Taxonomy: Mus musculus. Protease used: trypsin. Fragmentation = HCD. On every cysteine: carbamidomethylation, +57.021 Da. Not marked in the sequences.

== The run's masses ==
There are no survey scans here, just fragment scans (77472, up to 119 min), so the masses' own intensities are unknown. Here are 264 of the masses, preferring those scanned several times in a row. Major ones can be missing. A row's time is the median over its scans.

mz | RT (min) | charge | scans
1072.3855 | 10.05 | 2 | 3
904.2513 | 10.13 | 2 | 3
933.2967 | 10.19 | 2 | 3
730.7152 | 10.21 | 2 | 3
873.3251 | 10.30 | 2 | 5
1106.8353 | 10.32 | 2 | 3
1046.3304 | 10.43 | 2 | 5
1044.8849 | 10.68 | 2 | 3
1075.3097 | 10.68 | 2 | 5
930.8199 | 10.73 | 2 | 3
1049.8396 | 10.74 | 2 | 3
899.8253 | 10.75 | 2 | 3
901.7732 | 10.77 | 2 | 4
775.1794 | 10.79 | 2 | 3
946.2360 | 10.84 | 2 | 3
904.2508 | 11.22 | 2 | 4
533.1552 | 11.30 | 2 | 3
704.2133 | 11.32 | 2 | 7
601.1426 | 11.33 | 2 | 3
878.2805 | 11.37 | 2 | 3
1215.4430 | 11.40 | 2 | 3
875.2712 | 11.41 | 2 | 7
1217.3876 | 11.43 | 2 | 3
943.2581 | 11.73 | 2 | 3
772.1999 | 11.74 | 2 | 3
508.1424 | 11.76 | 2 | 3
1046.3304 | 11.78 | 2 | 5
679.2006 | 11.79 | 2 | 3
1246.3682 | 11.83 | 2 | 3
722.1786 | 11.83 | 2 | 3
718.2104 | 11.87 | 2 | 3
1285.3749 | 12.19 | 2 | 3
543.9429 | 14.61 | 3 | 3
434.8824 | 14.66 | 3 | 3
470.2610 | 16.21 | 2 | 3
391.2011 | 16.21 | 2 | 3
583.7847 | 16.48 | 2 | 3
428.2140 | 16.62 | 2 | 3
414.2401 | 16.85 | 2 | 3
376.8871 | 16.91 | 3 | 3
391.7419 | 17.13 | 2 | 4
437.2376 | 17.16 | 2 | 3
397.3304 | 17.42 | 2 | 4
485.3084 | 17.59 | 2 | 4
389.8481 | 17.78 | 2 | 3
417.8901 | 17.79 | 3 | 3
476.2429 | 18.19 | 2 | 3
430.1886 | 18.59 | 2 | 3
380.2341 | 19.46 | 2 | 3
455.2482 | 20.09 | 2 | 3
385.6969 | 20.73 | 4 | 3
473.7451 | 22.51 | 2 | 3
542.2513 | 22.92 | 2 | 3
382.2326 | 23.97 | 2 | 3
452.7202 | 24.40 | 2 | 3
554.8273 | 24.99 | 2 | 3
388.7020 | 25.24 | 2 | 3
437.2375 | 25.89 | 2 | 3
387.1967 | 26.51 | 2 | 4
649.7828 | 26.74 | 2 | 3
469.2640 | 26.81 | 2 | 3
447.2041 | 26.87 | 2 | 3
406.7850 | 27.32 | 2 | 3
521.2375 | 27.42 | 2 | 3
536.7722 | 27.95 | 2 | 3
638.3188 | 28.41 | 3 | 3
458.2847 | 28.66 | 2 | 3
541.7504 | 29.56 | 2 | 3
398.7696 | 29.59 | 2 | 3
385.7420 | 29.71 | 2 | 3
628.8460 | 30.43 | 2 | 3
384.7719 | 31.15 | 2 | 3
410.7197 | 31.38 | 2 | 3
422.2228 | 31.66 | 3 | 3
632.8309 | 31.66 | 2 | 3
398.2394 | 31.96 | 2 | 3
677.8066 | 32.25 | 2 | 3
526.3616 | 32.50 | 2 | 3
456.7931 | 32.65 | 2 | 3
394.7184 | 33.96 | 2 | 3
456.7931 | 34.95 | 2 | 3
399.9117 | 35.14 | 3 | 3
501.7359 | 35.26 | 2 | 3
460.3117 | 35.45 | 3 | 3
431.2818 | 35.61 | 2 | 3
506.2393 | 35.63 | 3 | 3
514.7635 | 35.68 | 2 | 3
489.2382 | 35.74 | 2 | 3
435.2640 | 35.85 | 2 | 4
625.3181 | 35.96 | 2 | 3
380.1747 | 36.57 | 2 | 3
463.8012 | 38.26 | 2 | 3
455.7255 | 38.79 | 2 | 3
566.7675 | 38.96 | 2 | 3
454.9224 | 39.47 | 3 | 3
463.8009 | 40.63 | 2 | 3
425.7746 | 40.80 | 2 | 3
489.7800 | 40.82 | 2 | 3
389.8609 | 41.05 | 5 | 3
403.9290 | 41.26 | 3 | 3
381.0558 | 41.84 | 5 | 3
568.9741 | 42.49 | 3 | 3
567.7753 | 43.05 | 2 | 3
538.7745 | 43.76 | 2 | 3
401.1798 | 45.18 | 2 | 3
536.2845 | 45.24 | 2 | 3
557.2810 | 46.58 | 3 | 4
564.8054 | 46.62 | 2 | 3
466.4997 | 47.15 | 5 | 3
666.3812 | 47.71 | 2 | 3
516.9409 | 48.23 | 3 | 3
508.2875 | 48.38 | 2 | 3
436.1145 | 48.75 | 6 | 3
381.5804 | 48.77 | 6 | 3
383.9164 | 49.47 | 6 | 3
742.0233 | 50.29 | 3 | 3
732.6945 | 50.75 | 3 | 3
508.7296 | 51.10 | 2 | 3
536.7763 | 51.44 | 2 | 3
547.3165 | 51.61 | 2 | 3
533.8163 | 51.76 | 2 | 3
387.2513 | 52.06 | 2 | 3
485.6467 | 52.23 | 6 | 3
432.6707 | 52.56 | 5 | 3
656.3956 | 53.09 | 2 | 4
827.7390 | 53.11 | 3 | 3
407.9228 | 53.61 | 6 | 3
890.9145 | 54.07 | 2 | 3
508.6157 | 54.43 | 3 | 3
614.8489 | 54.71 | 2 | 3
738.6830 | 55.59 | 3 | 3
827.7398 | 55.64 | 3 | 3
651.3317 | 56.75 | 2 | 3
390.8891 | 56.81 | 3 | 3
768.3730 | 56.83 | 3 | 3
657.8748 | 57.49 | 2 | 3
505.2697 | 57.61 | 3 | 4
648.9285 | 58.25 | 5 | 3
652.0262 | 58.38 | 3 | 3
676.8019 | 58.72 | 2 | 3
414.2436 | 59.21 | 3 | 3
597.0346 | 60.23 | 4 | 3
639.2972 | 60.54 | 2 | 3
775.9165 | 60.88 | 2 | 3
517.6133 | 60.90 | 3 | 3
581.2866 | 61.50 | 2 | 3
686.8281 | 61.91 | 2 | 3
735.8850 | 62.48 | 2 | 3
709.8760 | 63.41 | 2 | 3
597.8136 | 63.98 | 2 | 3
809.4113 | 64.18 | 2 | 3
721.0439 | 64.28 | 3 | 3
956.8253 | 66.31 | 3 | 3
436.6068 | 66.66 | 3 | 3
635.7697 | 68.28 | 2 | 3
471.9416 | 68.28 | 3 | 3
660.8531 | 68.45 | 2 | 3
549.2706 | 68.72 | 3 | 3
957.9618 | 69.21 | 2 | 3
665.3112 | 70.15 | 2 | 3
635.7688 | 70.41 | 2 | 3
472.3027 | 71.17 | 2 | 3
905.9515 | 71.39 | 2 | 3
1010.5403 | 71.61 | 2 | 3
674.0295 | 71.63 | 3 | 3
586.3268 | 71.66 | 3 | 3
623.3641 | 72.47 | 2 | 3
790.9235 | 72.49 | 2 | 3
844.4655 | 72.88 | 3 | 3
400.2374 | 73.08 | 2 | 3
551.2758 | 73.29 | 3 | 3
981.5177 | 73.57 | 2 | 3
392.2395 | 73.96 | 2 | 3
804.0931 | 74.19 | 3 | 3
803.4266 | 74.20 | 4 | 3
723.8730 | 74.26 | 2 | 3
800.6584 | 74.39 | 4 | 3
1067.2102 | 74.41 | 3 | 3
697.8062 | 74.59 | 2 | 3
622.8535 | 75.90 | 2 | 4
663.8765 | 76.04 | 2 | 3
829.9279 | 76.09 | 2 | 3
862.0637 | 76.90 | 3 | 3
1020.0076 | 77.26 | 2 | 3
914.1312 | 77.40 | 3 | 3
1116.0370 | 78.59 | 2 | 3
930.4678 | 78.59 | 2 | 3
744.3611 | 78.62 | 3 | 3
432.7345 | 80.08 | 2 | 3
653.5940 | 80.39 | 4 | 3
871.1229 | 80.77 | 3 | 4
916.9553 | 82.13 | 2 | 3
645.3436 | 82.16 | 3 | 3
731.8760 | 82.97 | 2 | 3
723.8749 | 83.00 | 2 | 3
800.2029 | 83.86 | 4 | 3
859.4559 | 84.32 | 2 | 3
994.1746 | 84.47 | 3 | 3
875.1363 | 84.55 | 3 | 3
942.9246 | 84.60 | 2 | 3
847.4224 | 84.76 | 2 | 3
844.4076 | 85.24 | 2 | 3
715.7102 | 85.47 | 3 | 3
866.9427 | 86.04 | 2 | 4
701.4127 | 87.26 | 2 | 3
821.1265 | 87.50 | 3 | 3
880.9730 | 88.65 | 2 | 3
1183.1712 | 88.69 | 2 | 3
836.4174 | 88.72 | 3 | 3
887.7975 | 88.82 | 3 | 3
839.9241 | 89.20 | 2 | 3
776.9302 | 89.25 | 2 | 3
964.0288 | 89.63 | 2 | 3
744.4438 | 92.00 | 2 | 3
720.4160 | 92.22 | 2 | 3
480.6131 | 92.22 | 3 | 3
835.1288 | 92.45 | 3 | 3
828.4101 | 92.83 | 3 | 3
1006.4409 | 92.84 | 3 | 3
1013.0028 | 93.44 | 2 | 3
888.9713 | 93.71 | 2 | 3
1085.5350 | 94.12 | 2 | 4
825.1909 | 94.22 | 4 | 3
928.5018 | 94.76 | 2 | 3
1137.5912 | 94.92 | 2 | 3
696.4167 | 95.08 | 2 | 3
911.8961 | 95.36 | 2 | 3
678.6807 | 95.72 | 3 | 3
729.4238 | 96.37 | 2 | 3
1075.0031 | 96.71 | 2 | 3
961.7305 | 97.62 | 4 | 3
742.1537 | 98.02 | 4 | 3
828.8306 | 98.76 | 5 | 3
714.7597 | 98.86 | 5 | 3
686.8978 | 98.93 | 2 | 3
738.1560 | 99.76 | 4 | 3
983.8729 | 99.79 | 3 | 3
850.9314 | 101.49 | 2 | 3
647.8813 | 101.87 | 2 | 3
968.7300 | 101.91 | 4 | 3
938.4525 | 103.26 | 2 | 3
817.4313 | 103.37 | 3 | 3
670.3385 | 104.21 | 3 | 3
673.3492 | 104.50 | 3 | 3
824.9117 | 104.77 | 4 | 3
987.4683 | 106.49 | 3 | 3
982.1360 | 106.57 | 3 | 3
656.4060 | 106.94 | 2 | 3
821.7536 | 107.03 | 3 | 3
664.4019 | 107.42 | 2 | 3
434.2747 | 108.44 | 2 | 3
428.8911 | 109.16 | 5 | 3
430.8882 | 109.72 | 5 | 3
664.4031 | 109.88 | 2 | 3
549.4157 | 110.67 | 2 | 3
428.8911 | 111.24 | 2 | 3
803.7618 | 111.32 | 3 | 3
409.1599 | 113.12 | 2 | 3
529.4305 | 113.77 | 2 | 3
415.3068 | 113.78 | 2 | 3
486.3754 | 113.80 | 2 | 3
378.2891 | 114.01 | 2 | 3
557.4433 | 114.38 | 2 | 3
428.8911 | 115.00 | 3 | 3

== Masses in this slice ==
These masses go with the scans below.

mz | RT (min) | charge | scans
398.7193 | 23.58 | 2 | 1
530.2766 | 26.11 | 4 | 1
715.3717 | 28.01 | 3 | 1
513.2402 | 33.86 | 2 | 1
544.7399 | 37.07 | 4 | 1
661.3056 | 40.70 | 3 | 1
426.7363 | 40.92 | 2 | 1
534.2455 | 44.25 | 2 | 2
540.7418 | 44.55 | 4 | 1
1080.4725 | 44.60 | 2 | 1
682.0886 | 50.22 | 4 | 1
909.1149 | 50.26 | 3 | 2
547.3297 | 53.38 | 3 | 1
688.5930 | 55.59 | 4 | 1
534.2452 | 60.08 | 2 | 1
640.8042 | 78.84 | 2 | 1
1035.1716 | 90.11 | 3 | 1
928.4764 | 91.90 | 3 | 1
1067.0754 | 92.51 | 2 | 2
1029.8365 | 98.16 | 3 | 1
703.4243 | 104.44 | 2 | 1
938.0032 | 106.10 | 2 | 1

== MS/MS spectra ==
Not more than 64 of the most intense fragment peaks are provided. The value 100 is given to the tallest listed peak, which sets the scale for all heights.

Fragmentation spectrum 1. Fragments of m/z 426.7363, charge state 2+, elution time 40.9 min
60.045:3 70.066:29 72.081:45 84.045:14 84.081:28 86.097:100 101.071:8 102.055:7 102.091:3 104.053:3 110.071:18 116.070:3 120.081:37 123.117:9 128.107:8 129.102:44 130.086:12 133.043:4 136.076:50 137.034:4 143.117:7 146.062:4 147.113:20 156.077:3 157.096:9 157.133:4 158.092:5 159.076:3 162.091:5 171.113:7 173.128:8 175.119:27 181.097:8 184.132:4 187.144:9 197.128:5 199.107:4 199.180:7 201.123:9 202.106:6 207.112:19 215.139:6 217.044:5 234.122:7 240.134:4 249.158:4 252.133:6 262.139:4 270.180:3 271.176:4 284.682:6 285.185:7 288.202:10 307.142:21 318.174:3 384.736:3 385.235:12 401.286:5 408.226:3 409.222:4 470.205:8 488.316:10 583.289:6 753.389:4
Annotated peaks: 147.113: y1; 307.142: y2; 470.205: y3; 583.289: y4; 753.389: y6; 157.096: b2; 270.180: b3; 130.086: y1-NH3; 129.102: a2; 143.117: int GI-CO; 171.113: int GI; 72.081: immonium V; 84.081: immonium K-NH3; 86.097: immonium L/I; 133.043: immonium C(cam); 136.076: immonium Y
Assignment: VGILYCK (confidence 99%)

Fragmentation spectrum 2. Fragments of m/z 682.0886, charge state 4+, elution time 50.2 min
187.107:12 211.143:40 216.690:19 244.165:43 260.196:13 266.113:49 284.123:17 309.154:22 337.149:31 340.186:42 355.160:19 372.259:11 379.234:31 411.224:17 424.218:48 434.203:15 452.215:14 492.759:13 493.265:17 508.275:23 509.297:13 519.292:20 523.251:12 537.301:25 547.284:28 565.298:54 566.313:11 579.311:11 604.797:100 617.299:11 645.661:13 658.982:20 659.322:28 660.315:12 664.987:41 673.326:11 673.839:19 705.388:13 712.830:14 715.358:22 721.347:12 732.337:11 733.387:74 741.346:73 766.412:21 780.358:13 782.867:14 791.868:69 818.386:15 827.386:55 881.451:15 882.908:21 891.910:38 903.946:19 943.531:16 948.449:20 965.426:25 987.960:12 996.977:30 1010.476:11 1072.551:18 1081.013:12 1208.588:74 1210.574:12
Annotated peaks: 244.165: y2; 372.259: y3; 766.412: y7; 881.451: y8; 1010.476: y9; 1208.588: y11; 604.797: y11²⁺; 712.830: y13²⁺; 741.346: y14²⁺; 791.868: y15²⁺; 827.386: y16²⁺; 891.910: y17²⁺; 948.449: y18²⁺; 996.977: y19²⁺; 664.987: y19³⁺; 1081.013: y21²⁺; 284.123: b3; 355.160: b4; 452.215: b5; 565.298: b6; 733.387: b8; 943.531: b10; 660.315: y12-H2O²⁺; 732.337: y14-H2O²⁺; 782.867: y15-H2O²⁺; 818.386: y16-H2O²⁺; 882.908: y17-H2O²⁺; 987.960: y19-H2O²⁺; 266.113: b3-H2O; 337.149: b4-H2O; 434.203: b5-H2O; 547.284: b6-H2O; 424.218: a5; 537.301: a6; 705.388: a8; 211.143: int PI; 340.186: int PLE; 379.234: int PAPI; 411.224: int APLE; 508.275: int PAPLE; 579.311: int PAPLEA
Assignment: EGPAPIPAPLEATGSEPTEDAEGHKPK (confidence 99%)

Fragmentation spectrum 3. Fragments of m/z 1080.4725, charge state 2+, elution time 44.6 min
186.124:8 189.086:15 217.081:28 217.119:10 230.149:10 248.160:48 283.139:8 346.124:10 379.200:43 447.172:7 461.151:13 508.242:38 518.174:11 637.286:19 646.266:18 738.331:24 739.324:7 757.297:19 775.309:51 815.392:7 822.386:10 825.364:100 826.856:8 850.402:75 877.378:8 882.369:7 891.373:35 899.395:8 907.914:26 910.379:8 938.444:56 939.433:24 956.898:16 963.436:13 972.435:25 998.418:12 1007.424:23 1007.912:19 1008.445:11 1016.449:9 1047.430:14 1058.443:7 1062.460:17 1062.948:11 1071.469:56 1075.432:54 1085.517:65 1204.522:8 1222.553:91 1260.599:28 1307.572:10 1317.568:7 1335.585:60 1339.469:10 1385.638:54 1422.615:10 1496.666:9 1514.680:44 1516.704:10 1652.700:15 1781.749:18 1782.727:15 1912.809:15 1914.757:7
Annotated peaks: 248.160: y2; 379.200: y3; 508.242: y4; 637.286: y5; 738.331: y6; 825.364: y7; 938.444: y8; 1085.517: y9; 1385.638: y11; 1514.680: y12; 850.402: y14²⁺; 907.914: y15²⁺; 972.435: y16²⁺; 217.081: b2; 346.124: b3; 461.151: b4; 518.174: b5; 646.266: b6; 775.309: b7; 1075.432: b9; 1335.585: b11; 1422.615: b12; 1652.700: b14; 826.856: b14²⁺; 1781.749: b15; 891.373: b15²⁺; 956.898: b16²⁺; 1007.424: b17²⁺; 230.149: y2-H2O; 1496.666: y12-H2O; 899.395: y15-NH3²⁺; 963.436: y16-H2O²⁺; 757.297: b7-H2O; 1317.568: b11-H2O; 882.369: b15-H2O²⁺; 998.418: b17-H2O²⁺; 189.086: a2; 1047.430: a9; 1071.469: precursor-H2O²⁺; 186.124: int GK; 447.172: int STEE
Assignment: SEEDGKEYHFISTEEMTK (confidence 99%)

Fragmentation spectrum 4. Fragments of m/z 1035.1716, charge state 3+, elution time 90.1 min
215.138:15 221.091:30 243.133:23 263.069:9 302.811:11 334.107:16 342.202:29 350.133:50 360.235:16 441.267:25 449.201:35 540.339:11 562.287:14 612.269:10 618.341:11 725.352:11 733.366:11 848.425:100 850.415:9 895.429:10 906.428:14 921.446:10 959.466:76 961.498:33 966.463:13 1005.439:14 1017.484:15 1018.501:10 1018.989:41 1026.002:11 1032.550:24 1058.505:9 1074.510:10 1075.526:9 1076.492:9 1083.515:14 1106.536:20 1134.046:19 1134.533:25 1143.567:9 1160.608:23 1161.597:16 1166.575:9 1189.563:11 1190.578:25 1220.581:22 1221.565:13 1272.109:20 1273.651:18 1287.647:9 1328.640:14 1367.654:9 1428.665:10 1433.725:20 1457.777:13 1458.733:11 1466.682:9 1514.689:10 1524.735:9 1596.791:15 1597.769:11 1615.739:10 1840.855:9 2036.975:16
Annotated peaks: 618.341: y5; 733.366: y6; 959.466: y8; 1106.536: y9; 1220.581: y10; 1514.689: y12; 1615.739: y13; 906.428: y15²⁺; 243.133: b2; 342.202: b3; 441.267: b4; 540.339: b5; 215.138: a2
Assignment: ELVVVYGTTENSPVTFM[Oxidation]NFPEDTLEQK (confidence 90%)

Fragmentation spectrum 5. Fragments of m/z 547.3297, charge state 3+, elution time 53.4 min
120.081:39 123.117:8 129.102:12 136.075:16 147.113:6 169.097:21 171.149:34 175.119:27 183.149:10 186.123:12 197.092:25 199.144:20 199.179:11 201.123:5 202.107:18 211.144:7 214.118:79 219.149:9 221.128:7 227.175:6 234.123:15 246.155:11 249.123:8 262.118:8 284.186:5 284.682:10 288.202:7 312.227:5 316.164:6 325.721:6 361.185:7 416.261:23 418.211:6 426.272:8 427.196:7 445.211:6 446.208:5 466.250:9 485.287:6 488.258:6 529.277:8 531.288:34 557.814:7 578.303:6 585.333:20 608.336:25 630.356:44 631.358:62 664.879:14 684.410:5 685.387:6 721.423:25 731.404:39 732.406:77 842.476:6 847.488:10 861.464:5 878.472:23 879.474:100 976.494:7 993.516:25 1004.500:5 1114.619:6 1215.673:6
Annotated peaks: 175.119: y1; 246.155: y2; 585.333: y5; 1114.619: y11; 557.814: y11²⁺; 1215.673: y12; 608.336: y12²⁺; 664.879: y13²⁺; 721.423: y14²⁺; 199.144: b2; 312.227: b3; 171.149: a2
Assignment: VVLITSGGTKVPLEAR (confidence 99%)
Another precursor seems to contribute: VNFTVDQIR (2+, m/z 546.30): 214.118: b2; 288.202: y2; 361.185: b3; 416.261: y3; 531.288: y4; 630.356: y5; 731.404: y6; 878.472: y7

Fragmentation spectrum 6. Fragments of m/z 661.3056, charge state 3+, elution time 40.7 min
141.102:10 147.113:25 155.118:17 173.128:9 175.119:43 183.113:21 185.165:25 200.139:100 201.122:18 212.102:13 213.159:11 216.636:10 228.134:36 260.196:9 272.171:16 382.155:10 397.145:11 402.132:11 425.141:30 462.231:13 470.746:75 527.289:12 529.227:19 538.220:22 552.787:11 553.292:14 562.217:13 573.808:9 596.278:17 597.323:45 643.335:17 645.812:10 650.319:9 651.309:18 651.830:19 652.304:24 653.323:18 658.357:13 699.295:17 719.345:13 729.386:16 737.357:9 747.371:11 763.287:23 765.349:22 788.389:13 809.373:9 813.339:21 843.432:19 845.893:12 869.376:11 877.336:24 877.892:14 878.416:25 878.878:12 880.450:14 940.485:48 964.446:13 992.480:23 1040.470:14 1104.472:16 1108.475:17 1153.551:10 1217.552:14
Annotated peaks: 175.119: y1; 529.227: y4; 763.287: y6; 382.155: y6²⁺; 877.336: y7; 1104.472: y9; 1217.552: y10; 877.892: y15²⁺; 228.134: b2; 765.349: b7; 992.480: b9; 553.292: b10²⁺; 699.295: y6-CH4SO; 813.339: y7-CH4SO; 1040.470: y9-CH4SO; 1153.551: y10-CH4SO; 845.893: y15-CH4SO²⁺; 869.376: y15-NH3²⁺; 200.139: a2; 737.357: a7; 425.141: int DDGH
Assignment: NIDDGHIININSM[Oxidation]CGHR (confidence 99%)

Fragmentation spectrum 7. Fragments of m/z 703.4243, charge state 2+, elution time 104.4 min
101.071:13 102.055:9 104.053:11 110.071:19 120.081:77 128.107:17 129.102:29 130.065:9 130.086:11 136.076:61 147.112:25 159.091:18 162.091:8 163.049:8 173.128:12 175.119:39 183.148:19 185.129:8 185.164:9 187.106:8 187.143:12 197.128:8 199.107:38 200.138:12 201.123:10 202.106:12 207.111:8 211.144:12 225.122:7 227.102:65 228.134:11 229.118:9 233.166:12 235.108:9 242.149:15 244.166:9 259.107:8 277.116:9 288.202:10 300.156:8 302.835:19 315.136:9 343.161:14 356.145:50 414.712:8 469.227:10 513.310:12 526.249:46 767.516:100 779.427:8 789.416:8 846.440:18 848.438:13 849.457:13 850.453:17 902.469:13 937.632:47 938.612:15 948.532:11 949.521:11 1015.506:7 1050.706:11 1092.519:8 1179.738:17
Annotated peaks: 175.119: y1; 288.202: y2; 767.516: y7; 937.632: y9; 1050.706: y10; 1179.738: y11; 227.102: b2; 356.145: b3; 469.227: b4; 526.249: b5; 849.457: b8; 199.107: a2; 300.156: int ELG; 102.055: immonium E
Assignment: [Delta:H(2)C(2)]-AEELGLPILGVLR (confidence 90%)

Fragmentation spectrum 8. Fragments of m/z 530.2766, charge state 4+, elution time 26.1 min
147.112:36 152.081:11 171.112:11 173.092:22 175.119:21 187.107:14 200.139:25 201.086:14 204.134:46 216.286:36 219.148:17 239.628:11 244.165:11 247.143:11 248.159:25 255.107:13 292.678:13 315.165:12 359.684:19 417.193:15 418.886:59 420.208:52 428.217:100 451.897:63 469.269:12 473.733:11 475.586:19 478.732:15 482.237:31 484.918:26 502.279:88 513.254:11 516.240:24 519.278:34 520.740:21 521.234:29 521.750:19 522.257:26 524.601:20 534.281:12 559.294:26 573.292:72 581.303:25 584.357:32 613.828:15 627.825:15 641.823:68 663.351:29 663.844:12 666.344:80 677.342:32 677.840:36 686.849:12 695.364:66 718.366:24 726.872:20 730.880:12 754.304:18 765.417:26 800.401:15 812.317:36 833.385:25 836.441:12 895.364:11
Annotated peaks: 147.112: y1; 204.134: y2; 420.208: y4; 519.278: y5; 666.344: y6; 765.417: y7; 573.292: b10²⁺; 641.823: b11²⁺; 428.217: b11³⁺; 677.342: b12²⁺; 451.897: b12³⁺; 726.872: b13²⁺; 484.918: b13³⁺; 800.401: b14²⁺; 187.107: y2-NH3; 315.165: y3-H2O; 255.107: b2-NH3; 718.366: b13-NH3²⁺; 171.112: int AV; 219.148: int VF-CO; 247.143: int VF; 677.840: b12²⁺+i
Assignment: DRPHEGTRPVHAVFVSEGK (confidence 90%)

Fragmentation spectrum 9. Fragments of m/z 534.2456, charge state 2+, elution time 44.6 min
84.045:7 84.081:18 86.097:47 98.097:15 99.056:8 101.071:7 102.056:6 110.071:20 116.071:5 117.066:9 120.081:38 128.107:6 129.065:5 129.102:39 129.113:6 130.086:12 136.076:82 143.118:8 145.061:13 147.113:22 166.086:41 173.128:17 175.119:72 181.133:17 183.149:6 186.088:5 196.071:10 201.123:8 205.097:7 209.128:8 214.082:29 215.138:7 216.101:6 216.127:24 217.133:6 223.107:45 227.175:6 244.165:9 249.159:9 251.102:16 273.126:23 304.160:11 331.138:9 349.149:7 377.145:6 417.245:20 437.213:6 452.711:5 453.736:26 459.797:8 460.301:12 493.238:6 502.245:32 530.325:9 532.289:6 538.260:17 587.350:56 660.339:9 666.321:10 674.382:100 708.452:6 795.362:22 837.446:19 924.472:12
Annotated peaks: 175.119: y1; 437.213: y3; 538.260: y4; 666.321: y5; 795.362: y6; 273.126: b2; 209.128: b2-CH4SO; 98.097: a1; 502.245: precursor-CH4SO²⁺; 84.045: immonium E-H2O; 101.071: immonium Q; 102.056: immonium E; 120.081: immonium F; 129.113: immonium R
Assignment: [Delta:H(2)C(2)]-VM[Oxidation]EQTFDR (confidence 90%)

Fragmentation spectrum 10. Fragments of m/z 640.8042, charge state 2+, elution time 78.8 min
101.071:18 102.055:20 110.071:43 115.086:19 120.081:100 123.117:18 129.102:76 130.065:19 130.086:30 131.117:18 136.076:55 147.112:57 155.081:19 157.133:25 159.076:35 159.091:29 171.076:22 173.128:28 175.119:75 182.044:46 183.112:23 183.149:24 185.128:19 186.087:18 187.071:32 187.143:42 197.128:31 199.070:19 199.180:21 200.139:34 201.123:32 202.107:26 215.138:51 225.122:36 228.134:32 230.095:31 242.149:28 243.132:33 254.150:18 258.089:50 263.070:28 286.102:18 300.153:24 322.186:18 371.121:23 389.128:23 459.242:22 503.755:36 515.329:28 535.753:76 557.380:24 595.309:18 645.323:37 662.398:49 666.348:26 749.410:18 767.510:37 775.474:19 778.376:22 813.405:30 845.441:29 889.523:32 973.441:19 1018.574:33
Annotated peaks: 147.112: y1; 595.309: y5; 666.348: y6; 813.405: y7; 973.441: y8; 535.753: y9²⁺; 129.102: y1-H2O; 130.086: y1-NH3; 503.755: y9-CH4SO²⁺; 183.112: a2; 101.071: immonium Q; 120.081: immonium F
Assignment: [Gln->pyro-Glu]-QVPCFASM[Oxidation]LTK (confidence 99%)
Another precursor seems to contribute: DM[Oxidation]ENLFQLVR (2+, m/z 640.82): 175.119: y1; 263.070: b2; 515.329: y4; 662.398: y5; 775.474: y6; 889.523: y7

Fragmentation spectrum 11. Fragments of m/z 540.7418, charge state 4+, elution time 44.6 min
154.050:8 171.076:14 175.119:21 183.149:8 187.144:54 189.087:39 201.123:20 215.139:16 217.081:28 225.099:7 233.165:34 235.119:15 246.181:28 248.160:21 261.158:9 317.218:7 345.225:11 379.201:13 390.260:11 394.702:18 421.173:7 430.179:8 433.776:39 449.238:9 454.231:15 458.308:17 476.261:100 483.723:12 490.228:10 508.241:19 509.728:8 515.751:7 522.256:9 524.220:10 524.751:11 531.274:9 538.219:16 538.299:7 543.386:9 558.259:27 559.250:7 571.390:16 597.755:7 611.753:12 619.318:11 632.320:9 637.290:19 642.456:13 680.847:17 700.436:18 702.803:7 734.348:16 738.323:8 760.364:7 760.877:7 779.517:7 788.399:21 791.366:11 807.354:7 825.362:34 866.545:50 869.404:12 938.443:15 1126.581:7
The same neutral mass as scan 3, at another charge and at about the same time. Recurring here: that scan's b2, y2, y3, y4, y5, y6, y7 and y8.
Annotated peaks: 248.160: y2; 379.201: y3; 508.241: y4; 637.290: y5; 738.323: y6; 825.362: y7; 938.443: y8; 217.081: b2; 538.219: b9²⁺; 611.753: b10²⁺; 490.228: y4-H2O; 807.354: y7-H2O; 702.803: b12-H2O²⁺; 189.087: a2; 449.238: int FIST
Assignment: SEEDGKEYHFISTEEMTK (confidence 99%)

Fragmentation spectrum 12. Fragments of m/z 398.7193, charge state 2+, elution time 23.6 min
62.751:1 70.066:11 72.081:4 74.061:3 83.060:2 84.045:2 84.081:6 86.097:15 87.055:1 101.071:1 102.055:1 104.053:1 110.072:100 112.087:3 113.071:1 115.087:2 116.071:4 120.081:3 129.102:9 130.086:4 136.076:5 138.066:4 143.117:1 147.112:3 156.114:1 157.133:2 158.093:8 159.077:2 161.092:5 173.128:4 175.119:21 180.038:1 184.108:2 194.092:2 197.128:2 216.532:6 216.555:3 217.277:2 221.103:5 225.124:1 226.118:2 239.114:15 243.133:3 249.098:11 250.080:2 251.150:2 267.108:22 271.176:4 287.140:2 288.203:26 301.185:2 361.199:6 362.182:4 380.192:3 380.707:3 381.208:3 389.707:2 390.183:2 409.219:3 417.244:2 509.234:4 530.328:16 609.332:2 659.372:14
Annotated peaks: none made
Assignment: no reliable match

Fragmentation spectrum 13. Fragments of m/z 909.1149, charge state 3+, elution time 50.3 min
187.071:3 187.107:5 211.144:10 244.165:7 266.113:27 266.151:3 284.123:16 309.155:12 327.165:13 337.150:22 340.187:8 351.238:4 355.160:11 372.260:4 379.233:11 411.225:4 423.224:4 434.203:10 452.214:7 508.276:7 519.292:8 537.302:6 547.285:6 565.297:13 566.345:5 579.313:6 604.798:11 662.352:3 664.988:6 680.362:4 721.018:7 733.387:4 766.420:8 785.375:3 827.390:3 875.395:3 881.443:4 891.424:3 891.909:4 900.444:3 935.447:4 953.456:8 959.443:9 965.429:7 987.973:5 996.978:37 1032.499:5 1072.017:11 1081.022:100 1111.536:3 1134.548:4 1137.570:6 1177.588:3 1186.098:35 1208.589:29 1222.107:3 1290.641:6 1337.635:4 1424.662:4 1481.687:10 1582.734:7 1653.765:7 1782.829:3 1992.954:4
Same neutral mass as scan 2, in a different charge state and at about the same time. The peaks in common include scan 2's y7, y8, y11, y11²⁺, y16²⁺, y17²⁺, y19²⁺ and y21²⁺.
Annotated peaks: 244.165: y2; 372.260: y3; 566.345: y5; 766.420: y7; 881.443: y8; 1111.536: y10; 1208.589: y11; 604.798: y11²⁺; 1337.635: y12; 1424.662: y13; 1481.687: y14; 1582.734: y15; 1653.765: y16; 827.390: y16²⁺; 1782.829: y17; 891.909: y17²⁺; 1992.954: y19; 996.978: y19²⁺; 1032.499: y20²⁺; 1081.022: y21²⁺; 1137.570: y22²⁺; 1186.098: y23²⁺; 187.071: b2; 284.123: b3; 355.160: b4; 452.214: b5; 565.297: b6; 662.352: b7; 733.387: b8; 987.973: y19-H2O²⁺; 1072.017: y21-H2O²⁺; 1177.588: y23-NH3²⁺; 266.113: b3-H2O; 337.150: b4-H2O; 434.203: b5-H2O; 547.285: b6-H2O; 327.165: a4; 537.302: a6; 211.144: int PI; 266.151: int PAP; 340.187: int PLE; 379.233: int PAPI; 411.225: int APLE; 508.276: int PAPLE; 579.313: int PAPLEA
Assignment: EGPAPIPAPLEATGSEPTEDAEGHKPK (confidence 99%)

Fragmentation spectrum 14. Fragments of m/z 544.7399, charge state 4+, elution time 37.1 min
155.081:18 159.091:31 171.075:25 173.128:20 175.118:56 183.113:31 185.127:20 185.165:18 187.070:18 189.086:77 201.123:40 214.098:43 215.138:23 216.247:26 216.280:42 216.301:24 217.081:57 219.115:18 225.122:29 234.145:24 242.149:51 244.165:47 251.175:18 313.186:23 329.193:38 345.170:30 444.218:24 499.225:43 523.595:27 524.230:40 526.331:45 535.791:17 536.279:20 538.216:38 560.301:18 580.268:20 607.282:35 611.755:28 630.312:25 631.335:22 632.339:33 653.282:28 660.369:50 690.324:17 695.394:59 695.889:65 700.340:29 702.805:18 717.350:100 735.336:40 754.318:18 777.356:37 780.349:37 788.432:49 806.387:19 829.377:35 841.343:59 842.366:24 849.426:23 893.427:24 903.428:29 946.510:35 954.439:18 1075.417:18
Compared with scan 11, this peptide measures about 15.99 Da heavier. The peaks in common include scan 11's b2, b9²⁺ and b10²⁺. Moved by the same mass: that scan's y4 to 524.230, y5 to 653.282, y6 to 754.318, y7 to 841.343, y8 to 954.439.
Annotated peaks: 524.230: y4; 653.282: y5; 754.318: y6; 841.343: y7; 954.439: y8; 217.081: b2; 1075.417: b9; 538.216: b9²⁺; 611.755: b10²⁺; 690.324: y6-CH4SO; 777.356: y7-CH4SO; 702.805: b12-H2O²⁺; 189.086: a2
Assignment: SEEDGKEYHFISTEEM[Oxidation]TK (confidence 90%)

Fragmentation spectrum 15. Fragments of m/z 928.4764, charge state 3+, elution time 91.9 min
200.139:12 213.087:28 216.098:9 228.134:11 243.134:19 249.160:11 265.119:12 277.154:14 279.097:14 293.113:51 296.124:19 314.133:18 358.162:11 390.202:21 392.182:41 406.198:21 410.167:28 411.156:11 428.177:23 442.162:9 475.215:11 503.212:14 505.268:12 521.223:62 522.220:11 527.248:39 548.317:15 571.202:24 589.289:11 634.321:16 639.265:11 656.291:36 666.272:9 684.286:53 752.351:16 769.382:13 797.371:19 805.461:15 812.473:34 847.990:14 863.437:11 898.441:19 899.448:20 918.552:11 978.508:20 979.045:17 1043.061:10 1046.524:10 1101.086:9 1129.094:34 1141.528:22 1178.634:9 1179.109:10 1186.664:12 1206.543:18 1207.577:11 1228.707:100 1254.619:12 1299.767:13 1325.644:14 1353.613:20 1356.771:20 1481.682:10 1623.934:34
Annotated peaks: 1186.664: y10; 1299.767: y11; 1623.934: y14; 812.473: y14²⁺; 847.990: y15²⁺; 1043.061: y19²⁺; 1129.094: y21²⁺; 1178.634: y22²⁺; 213.087: b2; 314.133: b3; 428.177: b4; 527.248: b5; 1141.528: b22²⁺; 296.124: b3-H2O; 410.167: b4-H2O; 411.156: b4-NH3
Assignment: [Delta:H(2)C(2)]-DATNVGDEGGFAPNILENKEALELLK (confidence 40%)

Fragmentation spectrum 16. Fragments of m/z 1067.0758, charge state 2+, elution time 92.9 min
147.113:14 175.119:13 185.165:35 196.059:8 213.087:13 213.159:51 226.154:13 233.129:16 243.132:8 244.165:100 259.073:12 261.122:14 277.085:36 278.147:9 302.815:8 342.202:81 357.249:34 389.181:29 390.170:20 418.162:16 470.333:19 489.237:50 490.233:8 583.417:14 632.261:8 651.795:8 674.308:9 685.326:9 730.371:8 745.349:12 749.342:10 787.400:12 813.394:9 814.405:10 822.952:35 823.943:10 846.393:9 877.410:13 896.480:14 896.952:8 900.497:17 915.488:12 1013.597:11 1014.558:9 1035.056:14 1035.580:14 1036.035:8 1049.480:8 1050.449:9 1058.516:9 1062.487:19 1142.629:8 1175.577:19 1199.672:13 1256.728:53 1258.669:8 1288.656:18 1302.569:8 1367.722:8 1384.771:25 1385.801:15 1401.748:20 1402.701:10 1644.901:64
Annotated peaks: 147.113: y1; 244.165: y2; 357.249: y3; 470.333: y4; 583.417: y5; 1256.728: y12; 1384.771: y13; 1644.901: y15; 822.952: y15²⁺; 213.159: b2; 342.202: b3; 489.237: b4; 877.410: b7; 226.154: y2-H2O; 185.165: a2; 233.129: int PY-CO; 243.132: int LE; 259.073: int EM[Oxidation]-H2O; 261.122: int PY; 277.085: int EM[Oxidation]; 389.181: int PYQ; 390.170: int LEM[Oxidation]; 632.261: int PYQGGE
Assignment: VLEM[Oxidation]PYQGGELSMVILLPK (confidence 99%)

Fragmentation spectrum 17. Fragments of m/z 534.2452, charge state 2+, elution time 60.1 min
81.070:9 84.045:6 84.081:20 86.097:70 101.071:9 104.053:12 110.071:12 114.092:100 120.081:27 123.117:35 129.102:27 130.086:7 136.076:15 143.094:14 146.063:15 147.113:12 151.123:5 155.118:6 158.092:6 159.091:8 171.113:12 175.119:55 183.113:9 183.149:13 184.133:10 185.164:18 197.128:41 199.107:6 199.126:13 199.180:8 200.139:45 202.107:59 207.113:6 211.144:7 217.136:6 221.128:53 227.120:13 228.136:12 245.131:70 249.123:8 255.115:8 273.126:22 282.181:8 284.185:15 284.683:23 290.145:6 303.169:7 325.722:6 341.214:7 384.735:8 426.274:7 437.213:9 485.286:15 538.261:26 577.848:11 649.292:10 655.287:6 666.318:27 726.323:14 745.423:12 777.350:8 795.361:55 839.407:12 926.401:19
Same precursor as scan 9, but 15 min later. A modification may sit on another residue here, which would move the fragments between the two sites. Recurring here: that scan's b2, y1, y3, y4, y5 and y6.
Annotated peaks: 175.119: y1; 290.145: y2; 437.213: y3; 538.261: y4; 666.318: y5; 795.361: y6; 926.401: y7; 273.126: b2; 158.092: y1-NH3; 649.292: y5-NH3; 777.350: y6-H2O; 255.115: b2-H2O; 114.092: a1; 245.131: a2; 84.045: immonium E-H2O; 101.071: immonium Q; 104.053: immonium M; 120.081: immonium F
Assignment: [Acetyl]-VMEQTFDR (confidence 80%)

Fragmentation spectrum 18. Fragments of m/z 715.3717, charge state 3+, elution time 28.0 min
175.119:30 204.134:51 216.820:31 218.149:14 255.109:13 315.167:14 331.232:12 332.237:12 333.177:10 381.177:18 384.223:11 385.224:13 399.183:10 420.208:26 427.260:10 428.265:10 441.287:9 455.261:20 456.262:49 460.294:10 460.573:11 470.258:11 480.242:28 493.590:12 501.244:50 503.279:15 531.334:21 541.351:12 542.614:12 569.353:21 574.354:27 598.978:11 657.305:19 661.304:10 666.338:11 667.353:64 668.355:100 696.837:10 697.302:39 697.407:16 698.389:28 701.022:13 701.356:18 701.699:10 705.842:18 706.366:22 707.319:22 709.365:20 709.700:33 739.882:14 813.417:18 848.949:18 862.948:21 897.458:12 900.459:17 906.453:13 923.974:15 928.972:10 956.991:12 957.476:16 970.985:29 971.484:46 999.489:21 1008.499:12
Annotated peaks: none made
Assignment: no peptide assigned

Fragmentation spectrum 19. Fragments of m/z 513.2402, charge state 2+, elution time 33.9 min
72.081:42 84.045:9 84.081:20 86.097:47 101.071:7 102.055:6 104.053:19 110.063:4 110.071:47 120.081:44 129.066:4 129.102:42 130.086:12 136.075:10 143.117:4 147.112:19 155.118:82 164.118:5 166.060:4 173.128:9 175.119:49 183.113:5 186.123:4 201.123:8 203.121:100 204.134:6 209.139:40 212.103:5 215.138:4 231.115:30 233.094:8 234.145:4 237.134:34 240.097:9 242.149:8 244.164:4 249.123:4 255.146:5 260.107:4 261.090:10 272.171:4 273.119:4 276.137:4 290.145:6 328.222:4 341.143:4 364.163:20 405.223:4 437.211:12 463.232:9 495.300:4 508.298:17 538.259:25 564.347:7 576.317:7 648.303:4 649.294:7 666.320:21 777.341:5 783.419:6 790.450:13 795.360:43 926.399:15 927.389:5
Against scan 9, this peptide measures about 42.01 Da lighter. Recurring here: that scan's y1, y3, y4, y5 and y6. Shifted by that mass: that scan's b2 to 231.115.
Annotated peaks: 175.119: y1; 290.145: y2; 437.211: y3; 538.259: y4; 666.320: y5; 795.360: y6; 926.399: y7; 231.115: b2; 273.119: y2-NH3; 648.303: y5-H2O; 649.294: y5-NH3; 777.341: y6-H2O; 203.121: a2; 233.094: int ME-CO; 249.123: int TF; 261.090: int ME; 72.081: immonium V; 84.045: immonium E-H2O; 101.071: immonium Q; 102.055: immonium E; 104.053: immonium M; 120.081: immonium F
Assignment: VMEQTFDR (confidence 99%)
Another precursor seems to contribute: HVTLLVCGK (2+, m/z 513.79): 147.112: y1; 204.134: y2; 237.134: b2; 364.163: y3; 463.232: y4; 564.347: b5; 576.317: y5; 790.450: y7

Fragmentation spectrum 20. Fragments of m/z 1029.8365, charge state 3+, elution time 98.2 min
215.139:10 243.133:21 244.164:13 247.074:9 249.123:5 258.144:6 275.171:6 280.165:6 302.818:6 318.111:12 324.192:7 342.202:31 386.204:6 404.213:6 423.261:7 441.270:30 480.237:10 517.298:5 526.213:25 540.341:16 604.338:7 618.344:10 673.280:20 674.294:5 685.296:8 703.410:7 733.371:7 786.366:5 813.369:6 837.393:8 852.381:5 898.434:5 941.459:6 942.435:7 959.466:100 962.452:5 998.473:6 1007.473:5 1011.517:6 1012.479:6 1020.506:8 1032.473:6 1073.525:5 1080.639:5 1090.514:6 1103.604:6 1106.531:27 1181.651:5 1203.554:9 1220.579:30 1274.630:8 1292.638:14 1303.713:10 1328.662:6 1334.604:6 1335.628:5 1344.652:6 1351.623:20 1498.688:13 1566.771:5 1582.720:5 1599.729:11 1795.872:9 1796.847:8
Compared with scan 4, this peptide measures about 16.01 Da lighter. Recurring here: that scan's b3, b4, b5, y5, y6, y8, y9 and y10. Moved by the same mass, divided by the ion's charge: that scan's y12 to 1498.688, y13 to 1599.729, y15²⁺ to 898.434.
Annotated peaks: 275.171: y2; 404.213: y3; 517.298: y4; 618.344: y5; 733.371: y6; 959.466: y8; 480.237: y8²⁺; 1106.531: y9; 1220.579: y10; 1351.623: y11; 1498.688: y12; 1599.729: y13; 1795.872: y15; 898.434: y15²⁺; 243.133: b2; 342.202: b3; 441.270: b4; 540.341: b5; 703.410: b6; 1292.638: b12; 258.144: y2-NH3; 386.204: y3-H2O; 941.459: y8-H2O; 942.435: y8-NH3; 1203.554: y10-NH3; 1334.604: y11-NH3; 1582.720: y13-NH3; 324.192: b3-H2O; 423.261: b4-H2O; 1274.630: b12-H2O; 215.139: a2; 249.123: int TF
Assignment: ELVVVYGTTENSPVTFMNFPEDTLEQK (confidence 99%)

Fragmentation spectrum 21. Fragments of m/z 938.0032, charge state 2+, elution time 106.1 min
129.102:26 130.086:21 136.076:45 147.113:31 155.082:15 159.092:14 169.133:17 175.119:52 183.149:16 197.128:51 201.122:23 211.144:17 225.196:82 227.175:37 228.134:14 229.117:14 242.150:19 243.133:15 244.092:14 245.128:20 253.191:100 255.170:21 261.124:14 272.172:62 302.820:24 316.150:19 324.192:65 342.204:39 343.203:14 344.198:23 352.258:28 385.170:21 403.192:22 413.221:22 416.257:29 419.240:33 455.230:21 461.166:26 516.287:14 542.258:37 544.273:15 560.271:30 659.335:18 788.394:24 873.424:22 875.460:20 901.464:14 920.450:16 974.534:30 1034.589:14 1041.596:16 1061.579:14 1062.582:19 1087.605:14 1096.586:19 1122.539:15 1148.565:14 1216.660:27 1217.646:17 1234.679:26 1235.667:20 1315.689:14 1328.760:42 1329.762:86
Annotated peaks: 147.113: y1; 875.460: y8; 974.534: y9; 1087.605: y10; 1216.660: y11; 197.128: b2; 344.198: b3; 560.271: b5; 659.335: b6; 788.394: b7; 901.464: b8; 129.102: y1-H2O; 130.086: y1-NH3; 413.221: b4-H2O; 542.258: b5-H2O; 169.133: a2; 316.150: int SEV; 324.192: int VEL-H2O; 342.204: int VEL
Assignment: [Delta:H(2)C(2)]-LGFSEVELVQMVVDGVK (confidence 90%)

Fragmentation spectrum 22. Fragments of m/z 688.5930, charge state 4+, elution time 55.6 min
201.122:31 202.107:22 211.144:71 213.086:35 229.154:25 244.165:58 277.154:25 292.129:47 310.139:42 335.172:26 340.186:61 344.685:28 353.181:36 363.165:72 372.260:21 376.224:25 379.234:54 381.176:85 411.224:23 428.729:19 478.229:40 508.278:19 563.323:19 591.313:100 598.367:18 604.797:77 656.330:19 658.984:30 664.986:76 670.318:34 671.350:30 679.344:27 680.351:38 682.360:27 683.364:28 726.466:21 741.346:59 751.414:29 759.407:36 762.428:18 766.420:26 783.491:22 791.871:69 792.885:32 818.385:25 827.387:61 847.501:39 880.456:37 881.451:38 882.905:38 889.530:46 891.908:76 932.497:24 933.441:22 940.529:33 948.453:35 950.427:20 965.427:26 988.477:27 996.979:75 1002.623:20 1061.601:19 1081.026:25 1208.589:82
Relative to scan 2, this peptide measures about 26.02 Da heavier. The peaks in common include that scan's y14²⁺, y15²⁺, y16²⁺, y17²⁺, y18²⁺, y19²⁺, y19³⁺ and y21²⁺. Moved by the same mass: that scan's b3 to 310.139, b4 to 381.176, b5 to 478.229, b6 to 591.313, b8 to 759.407.
Annotated peaks: 244.165: y2; 372.260: y3; 766.420: y7; 881.451: y8; 1208.589: y11; 604.797: y11²⁺; 741.346: y14²⁺; 791.871: y15²⁺; 827.387: y16²⁺; 891.908: y17²⁺; 948.453: y18²⁺; 996.979: y19²⁺; 664.986: y19³⁺; 1081.026: y21²⁺; 213.086: b2; 310.139: b3; 381.176: b4; 478.229: b5; 591.313: b6; 759.407: b8; 818.385: y16-H2O²⁺; 882.905: y17-H2O²⁺; 292.129: b3-H2O; 363.165: b4-H2O; 353.181: a4; 211.144: int PI; 340.186: int PLE; 379.234: int PAPI; 411.224: int APLE; 508.278: int PAPLE
Assignment: [Delta:H(2)C(2)]-EGPAPIPAPLEATGSEPTEDAEGHKPK (confidence 90%)

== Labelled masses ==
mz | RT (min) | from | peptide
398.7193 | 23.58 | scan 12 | not assigned
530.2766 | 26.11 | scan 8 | DRPHEGTRPVHAVFVSEGK
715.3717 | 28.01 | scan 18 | not assigned
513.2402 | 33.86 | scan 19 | VMEQTFDR
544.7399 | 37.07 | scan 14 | SEEDGKEYHFISTEEM[Oxidation]TK
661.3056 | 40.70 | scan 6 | NIDDGHIININSM[Oxidation]CGHR
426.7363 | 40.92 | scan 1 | VGILYCK
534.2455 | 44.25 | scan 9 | [Delta:H(2)C(2)]-VM[Oxidation]EQTFDR
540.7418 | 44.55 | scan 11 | SEEDGKEYHFISTEEMTK
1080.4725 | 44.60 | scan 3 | SEEDGKEYHFISTEEMTK
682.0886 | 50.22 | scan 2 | EGPAPIPAPLEATGSEPTEDAEGHKPK
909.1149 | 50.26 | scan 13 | EGPAPIPAPLEATGSEPTEDAEGHKPK
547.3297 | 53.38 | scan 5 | VVLITSGGTKVPLEAR
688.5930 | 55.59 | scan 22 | [Delta:H(2)C(2)]-EGPAPIPAPLEATGSEPTEDAEGHKPK
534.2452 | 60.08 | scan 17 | [Acetyl]-VMEQTFDR (uncertain)
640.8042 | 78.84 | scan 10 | [Gln->pyro-Glu]-QVPCFASM[Oxidation]LTK
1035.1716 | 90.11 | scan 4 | ELVVVYGTTENSPVTFM[Oxidation]NFPEDTLEQK
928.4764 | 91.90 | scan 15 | [Delta:H(2)C(2)]-DATNVGDEGGFAPNILENKEALELLK (only a guess)
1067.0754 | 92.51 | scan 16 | VLEM[Oxidation]PYQGGELSMVILLPK
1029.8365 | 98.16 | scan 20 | ELVVVYGTTENSPVTFMNFPEDTLEQK
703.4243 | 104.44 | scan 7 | [Delta:H(2)C(2)]-AEELGLPILGVLR
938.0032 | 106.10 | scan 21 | [Delta:H(2)C(2)]-LGFSEVELVQMVVDGVK